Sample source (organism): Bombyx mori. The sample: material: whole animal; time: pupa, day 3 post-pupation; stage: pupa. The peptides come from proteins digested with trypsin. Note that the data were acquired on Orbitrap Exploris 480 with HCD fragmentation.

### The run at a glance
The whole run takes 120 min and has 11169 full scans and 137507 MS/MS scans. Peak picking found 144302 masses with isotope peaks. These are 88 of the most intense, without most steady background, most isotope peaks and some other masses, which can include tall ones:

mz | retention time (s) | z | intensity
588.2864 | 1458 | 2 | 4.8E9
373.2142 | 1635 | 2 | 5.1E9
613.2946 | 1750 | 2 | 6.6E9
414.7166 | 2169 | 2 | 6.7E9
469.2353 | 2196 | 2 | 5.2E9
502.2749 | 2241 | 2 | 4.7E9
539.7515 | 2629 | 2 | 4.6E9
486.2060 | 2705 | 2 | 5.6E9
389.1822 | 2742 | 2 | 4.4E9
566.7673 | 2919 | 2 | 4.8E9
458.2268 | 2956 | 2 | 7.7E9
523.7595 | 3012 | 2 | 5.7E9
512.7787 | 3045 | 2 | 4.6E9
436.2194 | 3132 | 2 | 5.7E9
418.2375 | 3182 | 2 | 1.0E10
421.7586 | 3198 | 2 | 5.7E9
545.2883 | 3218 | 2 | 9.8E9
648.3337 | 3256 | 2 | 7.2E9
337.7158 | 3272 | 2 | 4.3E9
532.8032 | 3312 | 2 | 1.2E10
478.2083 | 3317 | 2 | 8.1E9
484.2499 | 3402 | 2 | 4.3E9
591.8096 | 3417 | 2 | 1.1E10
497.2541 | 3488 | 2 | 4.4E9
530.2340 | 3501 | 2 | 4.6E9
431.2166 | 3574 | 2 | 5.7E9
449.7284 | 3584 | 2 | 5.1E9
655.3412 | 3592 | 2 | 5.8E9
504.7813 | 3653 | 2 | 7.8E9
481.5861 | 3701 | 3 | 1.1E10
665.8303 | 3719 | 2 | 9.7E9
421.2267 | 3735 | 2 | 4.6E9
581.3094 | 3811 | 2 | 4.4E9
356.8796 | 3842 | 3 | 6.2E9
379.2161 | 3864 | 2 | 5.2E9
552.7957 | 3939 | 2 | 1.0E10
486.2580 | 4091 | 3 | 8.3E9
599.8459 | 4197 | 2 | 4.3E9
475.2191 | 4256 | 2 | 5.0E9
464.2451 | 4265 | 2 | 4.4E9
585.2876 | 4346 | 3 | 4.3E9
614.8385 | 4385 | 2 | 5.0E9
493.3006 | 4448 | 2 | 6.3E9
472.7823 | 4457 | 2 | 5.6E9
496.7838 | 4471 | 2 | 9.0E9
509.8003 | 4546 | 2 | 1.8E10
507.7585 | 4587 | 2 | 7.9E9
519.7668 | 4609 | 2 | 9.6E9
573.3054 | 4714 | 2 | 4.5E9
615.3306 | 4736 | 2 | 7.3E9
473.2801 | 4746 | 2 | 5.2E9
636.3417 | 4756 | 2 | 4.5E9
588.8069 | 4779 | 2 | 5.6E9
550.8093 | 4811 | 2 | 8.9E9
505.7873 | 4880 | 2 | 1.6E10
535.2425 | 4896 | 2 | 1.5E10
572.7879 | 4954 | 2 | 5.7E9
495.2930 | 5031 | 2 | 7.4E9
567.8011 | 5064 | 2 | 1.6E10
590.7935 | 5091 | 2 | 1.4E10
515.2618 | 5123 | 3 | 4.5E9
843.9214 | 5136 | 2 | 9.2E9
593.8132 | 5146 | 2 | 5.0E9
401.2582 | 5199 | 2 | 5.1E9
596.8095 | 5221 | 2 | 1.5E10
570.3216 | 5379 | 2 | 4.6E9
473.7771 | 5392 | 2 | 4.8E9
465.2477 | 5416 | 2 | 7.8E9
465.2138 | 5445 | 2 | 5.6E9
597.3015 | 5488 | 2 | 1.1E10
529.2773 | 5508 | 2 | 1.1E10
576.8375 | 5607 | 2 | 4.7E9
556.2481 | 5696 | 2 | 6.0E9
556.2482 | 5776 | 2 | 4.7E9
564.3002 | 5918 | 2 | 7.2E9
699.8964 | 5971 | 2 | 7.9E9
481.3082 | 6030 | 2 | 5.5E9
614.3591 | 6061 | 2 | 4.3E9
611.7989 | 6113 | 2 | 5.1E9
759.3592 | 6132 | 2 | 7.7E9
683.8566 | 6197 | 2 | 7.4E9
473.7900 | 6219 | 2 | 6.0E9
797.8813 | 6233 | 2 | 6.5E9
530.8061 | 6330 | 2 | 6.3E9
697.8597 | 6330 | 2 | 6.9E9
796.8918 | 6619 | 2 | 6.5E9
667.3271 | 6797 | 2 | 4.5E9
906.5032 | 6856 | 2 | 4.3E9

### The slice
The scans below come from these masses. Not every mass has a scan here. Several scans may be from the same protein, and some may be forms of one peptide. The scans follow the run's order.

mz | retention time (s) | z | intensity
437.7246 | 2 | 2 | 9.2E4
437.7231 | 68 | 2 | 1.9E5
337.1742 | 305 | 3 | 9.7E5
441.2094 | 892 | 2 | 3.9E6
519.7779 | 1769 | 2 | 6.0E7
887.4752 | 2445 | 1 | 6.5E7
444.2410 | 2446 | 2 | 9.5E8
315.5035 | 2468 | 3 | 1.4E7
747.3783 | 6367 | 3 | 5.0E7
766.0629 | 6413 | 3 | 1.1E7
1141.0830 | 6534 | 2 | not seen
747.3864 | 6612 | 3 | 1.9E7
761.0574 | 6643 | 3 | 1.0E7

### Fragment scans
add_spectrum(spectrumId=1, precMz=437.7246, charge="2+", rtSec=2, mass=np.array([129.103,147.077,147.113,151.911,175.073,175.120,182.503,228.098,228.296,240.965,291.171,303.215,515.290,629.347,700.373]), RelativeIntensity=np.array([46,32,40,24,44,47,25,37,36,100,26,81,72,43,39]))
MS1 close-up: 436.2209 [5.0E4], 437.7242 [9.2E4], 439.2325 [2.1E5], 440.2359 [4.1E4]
Ion assignments:
- 147.077: a2
- 175.073: b2
- 175.120: y1
- 228.098: b3-H2O
- 303.215: y2
- 515.290: y4
- 629.347: y5
- 700.373: y6
Peptide matches:
1. SSANPDKR | 95%
From: Apolipophorins (A0A8R2AHC4)

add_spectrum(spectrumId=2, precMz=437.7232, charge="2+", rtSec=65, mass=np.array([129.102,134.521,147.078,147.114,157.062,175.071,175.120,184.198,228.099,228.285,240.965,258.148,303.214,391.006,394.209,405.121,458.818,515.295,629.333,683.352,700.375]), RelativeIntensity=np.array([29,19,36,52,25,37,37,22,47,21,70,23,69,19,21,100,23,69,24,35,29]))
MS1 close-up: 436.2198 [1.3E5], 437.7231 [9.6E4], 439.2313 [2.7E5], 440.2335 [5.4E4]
Same precursor as scan 1. The peaks in common include that scan's b2, y1, y2, y4, y5 and y6.
Ion assignments:
- 147.078: a2
- 157.062: b2-H2O
- 175.071: b2
- 175.120: y1
- 228.099: b3-H2O
- 258.148: y4++
- 303.214: y2
- 394.209: y7++
- 515.295: y4
- 629.333: y5
- 683.352: y6-NH3
- 700.375: y6
Peptide matches:
1. SSANPDKR | 95%
From: Apolipophorins (A0A8R2AHC4)

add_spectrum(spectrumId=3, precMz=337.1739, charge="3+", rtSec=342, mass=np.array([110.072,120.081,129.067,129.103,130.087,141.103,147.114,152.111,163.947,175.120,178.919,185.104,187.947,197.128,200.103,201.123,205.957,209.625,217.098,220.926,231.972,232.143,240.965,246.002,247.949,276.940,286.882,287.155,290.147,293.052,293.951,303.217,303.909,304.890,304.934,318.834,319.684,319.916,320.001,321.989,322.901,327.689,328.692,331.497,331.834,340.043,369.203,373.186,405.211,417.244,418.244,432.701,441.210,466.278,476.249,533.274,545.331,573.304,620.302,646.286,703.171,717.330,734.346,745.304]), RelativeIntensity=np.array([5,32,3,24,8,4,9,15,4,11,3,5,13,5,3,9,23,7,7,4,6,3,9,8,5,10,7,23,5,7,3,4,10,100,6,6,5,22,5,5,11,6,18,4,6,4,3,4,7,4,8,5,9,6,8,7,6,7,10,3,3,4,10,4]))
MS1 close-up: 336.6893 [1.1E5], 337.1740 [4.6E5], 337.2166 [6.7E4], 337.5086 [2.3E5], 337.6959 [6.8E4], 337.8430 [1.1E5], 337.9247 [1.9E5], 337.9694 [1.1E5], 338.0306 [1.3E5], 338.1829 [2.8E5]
Ion assignments:
- 120.081: imm F
- 129.103: y1-H2O
- 130.087: y1-NH3
- 147.114: y1
- 152.111: y2++
- 209.625: y3++
- 303.217: y2
- 331.497: p-NH3+++
- 373.186: b3-NH3
- 418.244: y3
- 432.701: y7-NH3++
- 441.210: y7++
- 533.274: y4
- 620.302: y5
- 734.346: y6
Peptide matches:
1. KFNSDDRK | 99%
From: Apolipophorins (A0A8R2AHC4)

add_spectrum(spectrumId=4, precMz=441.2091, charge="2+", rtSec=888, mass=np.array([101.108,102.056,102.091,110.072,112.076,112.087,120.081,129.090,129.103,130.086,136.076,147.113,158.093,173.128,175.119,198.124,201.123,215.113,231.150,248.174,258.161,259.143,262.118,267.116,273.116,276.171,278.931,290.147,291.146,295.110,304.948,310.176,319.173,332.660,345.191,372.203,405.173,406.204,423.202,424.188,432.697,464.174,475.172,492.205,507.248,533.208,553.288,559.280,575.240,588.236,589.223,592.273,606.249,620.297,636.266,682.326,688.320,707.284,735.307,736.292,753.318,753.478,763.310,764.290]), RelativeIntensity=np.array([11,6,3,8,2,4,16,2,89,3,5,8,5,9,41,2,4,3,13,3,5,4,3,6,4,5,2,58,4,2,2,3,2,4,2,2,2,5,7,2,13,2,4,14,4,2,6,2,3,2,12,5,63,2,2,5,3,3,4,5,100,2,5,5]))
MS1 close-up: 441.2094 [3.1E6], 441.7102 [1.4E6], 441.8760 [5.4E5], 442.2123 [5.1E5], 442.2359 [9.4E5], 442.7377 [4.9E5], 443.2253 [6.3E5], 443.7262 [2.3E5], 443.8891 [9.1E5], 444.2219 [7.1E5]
Against scan 3, this peptide measures about 128.10 Da lighter. Shifted by that mass: scan 3's y2 to 175.119 (y1 here), y3 to 290.147 (y2 here), y4 to 405.173 (y3 here), y5 to 492.205 (y4 here), y6 to 606.249 (y5 here).
Ion assignments:
- 101.108: a1
- 112.087: imm R-NH3
- 120.081: imm F
- 158.093: y1-NH3
- 175.119: y1
- 248.174: a2
- 258.161: b2-H2O
- 259.143: b2-NH3
- 262.118: internal FN
- 273.116: y2-NH3
- 276.171: b2
- 290.147: y2
- 372.203: b3-H2O
- 405.173: y3
- 432.697: p-NH3++
- 492.205: y4
- 588.236: y5-H2O
- 589.223: y5-NH3
- 592.273: b5
- 606.249: y5
- 735.307: y6-H2O
- 736.292: y6-NH3
- 753.318: y6
Peptide matches:
1. KFNSDDR | 99%
From: Apolipophorins (A0A8R2AHC4)

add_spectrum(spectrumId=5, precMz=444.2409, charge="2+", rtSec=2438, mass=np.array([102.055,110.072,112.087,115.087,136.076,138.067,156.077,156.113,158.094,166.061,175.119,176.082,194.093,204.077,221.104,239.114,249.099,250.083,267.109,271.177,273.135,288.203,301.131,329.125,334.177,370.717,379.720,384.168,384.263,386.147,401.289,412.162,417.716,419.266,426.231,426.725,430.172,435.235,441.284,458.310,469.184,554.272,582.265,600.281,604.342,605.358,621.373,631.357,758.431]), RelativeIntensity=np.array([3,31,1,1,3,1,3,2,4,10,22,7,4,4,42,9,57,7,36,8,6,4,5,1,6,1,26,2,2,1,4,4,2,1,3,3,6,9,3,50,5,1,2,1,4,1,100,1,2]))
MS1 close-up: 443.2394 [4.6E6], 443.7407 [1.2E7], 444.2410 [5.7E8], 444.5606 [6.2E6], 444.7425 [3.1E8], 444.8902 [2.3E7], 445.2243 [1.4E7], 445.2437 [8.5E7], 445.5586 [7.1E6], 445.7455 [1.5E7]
Ion assignments:
- 102.055: a1
- 110.072: imm H
- 112.087: imm R-NH3
- 136.076: imm Y
- 158.094: y1-NH3
- 175.119: y1
- 239.114: a2
- 249.099: b2-H2O
- 267.109: b2
- 271.177: y2-NH3
- 273.135: internal HY-CO
- 288.203: y2
- 301.131: internal HY
- 334.177: internal YGL
- 379.720: y6++
- 384.263: y3-NH3
- 401.289: y3
- 412.162: b3-H2O
- 430.172: b3
- 435.235: p-H2O++
- 441.284: y4-NH3
- 458.310: y4
- 469.184: b4-H2O
- 582.265: b5-H2O
- 600.281: b5
- 604.342: y5-NH3
- 621.373: y5
- 758.431: y6
Peptide matches:
1. EHYGLIR | 99%
From: Apolipophorins (A0A8R2AHC4)

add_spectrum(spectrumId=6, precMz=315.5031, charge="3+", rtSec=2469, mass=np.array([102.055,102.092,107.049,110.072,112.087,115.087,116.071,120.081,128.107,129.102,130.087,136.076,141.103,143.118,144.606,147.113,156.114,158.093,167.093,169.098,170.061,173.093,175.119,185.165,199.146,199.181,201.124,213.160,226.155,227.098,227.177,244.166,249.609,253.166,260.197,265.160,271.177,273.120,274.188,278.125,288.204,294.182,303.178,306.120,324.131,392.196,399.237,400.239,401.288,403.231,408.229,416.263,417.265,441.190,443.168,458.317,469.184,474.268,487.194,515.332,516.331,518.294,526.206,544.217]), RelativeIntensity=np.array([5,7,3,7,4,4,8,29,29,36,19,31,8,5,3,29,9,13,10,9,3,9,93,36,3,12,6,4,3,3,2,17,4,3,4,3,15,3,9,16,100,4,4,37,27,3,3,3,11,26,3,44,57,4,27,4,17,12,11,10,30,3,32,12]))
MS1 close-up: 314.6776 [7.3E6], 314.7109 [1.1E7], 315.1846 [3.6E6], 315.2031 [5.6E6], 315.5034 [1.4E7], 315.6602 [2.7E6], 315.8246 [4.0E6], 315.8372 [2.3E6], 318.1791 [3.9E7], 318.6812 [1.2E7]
Relative to scan 5, this peptide measures about 57.02 Da heavier. Shared peaks include scan 5's y1, y2 and y3. Moved by the same mass, divided by the ion's charge: that scan's b2 to 324.131, b3 to 487.194, y6++ to 408.229.
Ion assignments:
- 102.055: a1
- 110.072: imm H
- 112.087: imm R-NH3
- 136.076: imm Y
- 144.606: y2++
- 158.093: y1-NH3
- 175.119: y1
- 199.181: internal LI-CO
- 227.177: internal LI
- 271.177: y2-NH3
- 288.204: y2
- 306.120: b2-H2O
- 324.131: b2
- 401.288: y3
- 408.229: y6++
- 469.184: b3-H2O
- 487.194: b3
- 526.206: b4-H2O
- 544.217: b4
Peptide matches:
1. EH(+57.02)YGLIR | 70%
From: Apolipophorins (A0A8R2AHC4), if the peptide is right

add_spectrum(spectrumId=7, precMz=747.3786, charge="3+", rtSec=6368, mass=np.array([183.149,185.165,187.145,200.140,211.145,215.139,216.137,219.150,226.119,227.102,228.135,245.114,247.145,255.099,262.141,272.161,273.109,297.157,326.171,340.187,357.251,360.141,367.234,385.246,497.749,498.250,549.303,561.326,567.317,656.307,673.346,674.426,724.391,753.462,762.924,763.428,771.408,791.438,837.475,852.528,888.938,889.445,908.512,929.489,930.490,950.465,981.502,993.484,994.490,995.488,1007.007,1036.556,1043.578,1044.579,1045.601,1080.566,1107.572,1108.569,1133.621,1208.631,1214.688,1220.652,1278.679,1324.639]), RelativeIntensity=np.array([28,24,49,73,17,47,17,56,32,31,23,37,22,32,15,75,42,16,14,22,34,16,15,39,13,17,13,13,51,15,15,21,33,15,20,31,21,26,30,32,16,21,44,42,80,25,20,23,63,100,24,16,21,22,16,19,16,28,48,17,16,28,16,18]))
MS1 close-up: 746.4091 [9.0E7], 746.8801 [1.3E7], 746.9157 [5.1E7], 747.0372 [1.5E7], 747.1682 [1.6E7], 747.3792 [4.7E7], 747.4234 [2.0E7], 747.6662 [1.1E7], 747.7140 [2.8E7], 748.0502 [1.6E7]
Ion assignments:
- 200.140: a2
- 228.135: b2
- 549.303: y5
- 673.346: y12++
- 771.408: y14++
- 791.438: y7-H2O
- 950.465: y17++
- 981.502: y9
- 1007.007: y18++
- 1080.566: y10
- 1208.631: y11
Peptide matches:
1. NLLDNEPVHQVGN(+0.98)FISSSLR | 85%
From: Apolipophorins (A0A8R2AHC4)

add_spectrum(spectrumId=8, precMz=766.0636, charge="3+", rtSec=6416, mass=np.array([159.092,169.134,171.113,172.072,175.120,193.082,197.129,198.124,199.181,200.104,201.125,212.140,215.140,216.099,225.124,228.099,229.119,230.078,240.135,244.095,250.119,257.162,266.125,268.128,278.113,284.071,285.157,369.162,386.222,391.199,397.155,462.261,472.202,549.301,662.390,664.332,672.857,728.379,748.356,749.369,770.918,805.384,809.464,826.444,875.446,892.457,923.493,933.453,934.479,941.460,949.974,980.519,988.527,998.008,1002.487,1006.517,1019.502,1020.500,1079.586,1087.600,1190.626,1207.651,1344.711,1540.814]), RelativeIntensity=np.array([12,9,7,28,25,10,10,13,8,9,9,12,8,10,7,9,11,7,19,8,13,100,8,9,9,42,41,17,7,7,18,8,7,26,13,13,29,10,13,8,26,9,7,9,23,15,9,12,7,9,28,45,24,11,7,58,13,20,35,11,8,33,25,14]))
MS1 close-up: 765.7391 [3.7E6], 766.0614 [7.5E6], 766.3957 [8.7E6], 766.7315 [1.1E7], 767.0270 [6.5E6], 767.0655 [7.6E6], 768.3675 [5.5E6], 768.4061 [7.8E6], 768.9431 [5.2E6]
Ion assignments:
- 169.134: internal PV-CO
- 172.072: b1
- 175.120: y1
- 197.129: internal PV
- 201.125: internal IS
- 216.099: internal NE-CO
- 229.119: internal LD
- 230.078: internal DN
- 244.095: internal NE
- 257.162: a2
- 266.125: internal HQ
- 268.128: b2-NH3
- 285.157: b2
- 472.202: internal LDNE
- 549.301: y5
- 662.390: y6
- 672.857: y12++
- 770.918: y14++
- 809.464: y7
- 892.457: y16++
- 923.493: y8
- 941.460: y17-NH3++
- 949.974: y17++
- 980.519: y9
- 998.008: y18-NH3++
- 1006.517: y18++
- 1079.586: y10
- 1190.626: y11-NH3
- 1207.651: y11
- 1344.711: y12
- 1540.814: y14
Peptide matches:
1. (+57.02)-NLLDNEPVHQVGNFISSSLR | 85%
From: Apolipophorins (A0A8R2AHC4)

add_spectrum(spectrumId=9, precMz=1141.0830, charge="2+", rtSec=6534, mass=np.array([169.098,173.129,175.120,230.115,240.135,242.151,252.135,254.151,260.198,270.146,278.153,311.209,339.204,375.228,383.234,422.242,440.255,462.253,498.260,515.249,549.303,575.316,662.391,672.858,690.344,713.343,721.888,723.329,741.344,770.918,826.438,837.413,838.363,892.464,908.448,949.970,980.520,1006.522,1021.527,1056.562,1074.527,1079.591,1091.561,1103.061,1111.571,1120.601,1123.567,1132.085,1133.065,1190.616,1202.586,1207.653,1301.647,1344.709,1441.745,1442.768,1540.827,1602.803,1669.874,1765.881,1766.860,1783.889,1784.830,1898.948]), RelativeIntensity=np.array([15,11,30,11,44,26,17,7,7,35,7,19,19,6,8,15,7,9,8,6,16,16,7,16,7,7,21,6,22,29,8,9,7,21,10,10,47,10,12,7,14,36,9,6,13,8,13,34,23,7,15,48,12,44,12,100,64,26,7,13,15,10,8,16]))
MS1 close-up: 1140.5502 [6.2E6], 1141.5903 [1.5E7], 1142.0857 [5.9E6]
Against scan 8, the neutral mass is about 15.02 Da lighter. Recurring here: scan 8's y11, y12, y12++, y14, y14++, y16++, y17++ and y18++. Moved by the same mass: that scan's b2 to 270.146.
Ion assignments:
- 175.120: y1
- 242.151: a2
- 252.135: b2-H2O
- 270.146: b2
- 383.234: b3
- 498.260: b4
- 549.303: y5
- 662.391: y6
- 672.858: y12++
- 723.329: b6-H2O
- 741.344: b6
- 770.918: y14++
- 826.438: y15-H2O++
- 892.464: y16++
- 949.970: y17++
- 980.520: y9
- 1006.522: y18++
- 1074.527: b9
- 1079.591: y10
- 1132.085: p-H2O++
- 1190.616: y11-NH3
- 1202.586: b10
- 1207.653: y11
- 1301.647: b11
- 1344.709: y12
- 1540.827: y14
- 1669.874: y15
- 1898.948: y17
Peptide matches:
1. (+42.01)-NLLDNEPVHQVGNFISSSLR | 55%
From: Apolipophorins (A0A8R2AHC4), if the peptide is right

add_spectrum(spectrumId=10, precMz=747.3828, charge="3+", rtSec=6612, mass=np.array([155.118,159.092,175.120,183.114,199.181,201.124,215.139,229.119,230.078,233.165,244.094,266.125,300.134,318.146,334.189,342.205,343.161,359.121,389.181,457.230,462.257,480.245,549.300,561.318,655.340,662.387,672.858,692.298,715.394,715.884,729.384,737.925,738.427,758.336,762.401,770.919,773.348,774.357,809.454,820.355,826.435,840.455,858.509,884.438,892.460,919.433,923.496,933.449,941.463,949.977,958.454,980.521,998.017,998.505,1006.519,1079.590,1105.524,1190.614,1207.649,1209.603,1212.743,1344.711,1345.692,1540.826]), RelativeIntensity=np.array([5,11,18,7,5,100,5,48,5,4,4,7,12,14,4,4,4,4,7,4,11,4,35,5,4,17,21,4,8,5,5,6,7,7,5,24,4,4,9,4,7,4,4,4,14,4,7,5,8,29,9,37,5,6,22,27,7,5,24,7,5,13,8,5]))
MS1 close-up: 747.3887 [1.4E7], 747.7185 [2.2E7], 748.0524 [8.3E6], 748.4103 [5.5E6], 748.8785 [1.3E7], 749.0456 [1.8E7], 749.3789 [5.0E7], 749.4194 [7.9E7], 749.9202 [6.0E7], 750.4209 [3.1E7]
Relative to scan 8, the neutral mass is about 56.04 Da lighter. Shared peaks include scan 8's y11, y12, y12++, y14, y14++, y16++, y17++ and y18++. Shifted by that mass: scan 8's b2 to 229.119.
Ion assignments:
- 175.120: y1
- 201.124: a2
- 229.119: b2
- 230.078: internal DN
- 244.094: internal NE
- 266.125: internal HQ
- 334.189: internal PVH
- 342.205: b3
- 343.161: internal LDN
- 359.121: internal DNE
- 457.230: b4
- 462.257: y8++
- 549.300: y5
- 561.318: internal PVHQV
- 662.387: y6
- 672.858: y12++
- 762.401: y14-NH3++
- 770.919: y14++
- 809.454: y7
- 826.435: y15-H2O++
- 892.460: y16++
- 923.496: y8
- 933.449: b17++
- 941.463: y17-NH3++
- 949.977: y17++
- 980.521: y9
- 1006.519: y18++
- 1079.590: y10
- 1190.614: y11-NH3
- 1207.649: y11
- 1344.711: y12
- 1540.826: y14
Peptide matches:
1. N(+0.98)LLDNEPVHQVGNFISSSLR | 95%
From: Apolipophorins (A0A8R2AHC4)

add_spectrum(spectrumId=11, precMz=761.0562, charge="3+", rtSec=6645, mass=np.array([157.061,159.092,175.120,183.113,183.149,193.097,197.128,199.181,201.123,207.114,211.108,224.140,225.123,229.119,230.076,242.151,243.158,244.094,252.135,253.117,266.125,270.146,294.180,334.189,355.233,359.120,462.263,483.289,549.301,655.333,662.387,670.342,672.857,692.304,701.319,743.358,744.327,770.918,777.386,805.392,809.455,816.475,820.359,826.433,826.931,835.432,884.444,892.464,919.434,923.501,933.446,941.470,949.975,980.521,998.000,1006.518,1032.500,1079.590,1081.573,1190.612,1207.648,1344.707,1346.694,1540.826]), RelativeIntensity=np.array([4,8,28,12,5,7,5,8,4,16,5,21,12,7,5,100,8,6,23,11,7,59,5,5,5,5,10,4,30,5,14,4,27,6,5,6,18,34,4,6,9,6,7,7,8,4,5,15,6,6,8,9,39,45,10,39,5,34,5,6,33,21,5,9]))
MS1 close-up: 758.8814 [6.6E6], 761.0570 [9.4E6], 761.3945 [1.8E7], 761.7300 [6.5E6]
Against scan 8, this peptide measures about 15.02 Da lighter. Shared peaks include that scan's y11, y12, y12++, y14, y14++, y16++, y17++ and y18++.
Ion assignments:
- 157.061: b1
- 175.120: y1
- 183.113: internal IS-H2O
- 197.128: internal PV
- 201.123: internal IS
- 229.119: internal LD
- 230.076: internal DN
- 242.151: a2
- 244.094: internal NE
- 252.135: b2-H2O
- 253.117: b2-NH3
- 266.125: internal HQ
- 270.146: b2
- 334.189: internal PVH
- 355.233: a3
- 359.120: internal DNE
- 549.301: y5
- 662.387: y6
- 672.857: y12++
- 770.918: y14++
- 809.455: y7
- 826.433: y15-H2O++
- 826.931: y15-NH3++
- 892.464: y16++
- 923.501: y8
- 941.470: y17-NH3++
- 949.975: y17++
- 980.521: y9
- 998.000: y18-NH3++
- 1006.518: y18++
- 1079.590: y10
- 1190.612: y11-NH3
- 1207.648: y11
- 1344.707: y12
- 1540.826: y14
Peptide matches:
1. (+42.01)-NLLDNEPVHQVGNFISSSLR | 80%
From: Apolipophorins (A0A8R2AHC4), if the peptide is right

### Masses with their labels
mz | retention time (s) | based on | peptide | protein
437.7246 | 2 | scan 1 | SSANPDKR | Apolipophorins (A0A8R2AHC4)
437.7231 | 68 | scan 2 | SSANPDKR | Apolipophorins (A0A8R2AHC4)
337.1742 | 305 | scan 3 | KFNSDDRK | Apolipophorins (A0A8R2AHC4)
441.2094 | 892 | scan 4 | KFNSDDR | Apolipophorins (A0A8R2AHC4)
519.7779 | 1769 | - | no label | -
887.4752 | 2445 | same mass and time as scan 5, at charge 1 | EHYGLIR | Apolipophorins (A0A8R2AHC4)
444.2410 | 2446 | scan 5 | EHYGLIR | Apolipophorins (A0A8R2AHC4)
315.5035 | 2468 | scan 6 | EH(+57.02)YGLIR (uncertain) | Apolipophorins (A0A8R2AHC4), if the peptide is right
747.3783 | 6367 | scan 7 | NLLDNEPVHQVGN(+0.98)FISSSLR | Apolipophorins (A0A8R2AHC4)
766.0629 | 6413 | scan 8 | (+57.02)-NLLDNEPVHQVGNFISSSLR | Apolipophorins (A0A8R2AHC4)
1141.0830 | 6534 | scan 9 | (+42.01)-NLLDNEPVHQVGNFISSSLR (uncertain) | Apolipophorins (A0A8R2AHC4), if the peptide is right
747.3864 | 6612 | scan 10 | N(+0.98)LLDNEPVHQVGNFISSSLR | Apolipophorins (A0A8R2AHC4)
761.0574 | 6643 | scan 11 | (+42.01)-NLLDNEPVHQVGNFISSSLR (uncertain) | Apolipophorins (A0A8R2AHC4), if the peptide is right

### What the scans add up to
- Scans 1, 2, 3, 4, 5, 7, 8 and 10: 5 peptides of Apolipophorins (A0A8R2AHC4). These scans cover residues 552-571, 575-582, 586-592 and 596-603 of its 3317 residues. Scans 6, 9 and 11 may belong here too.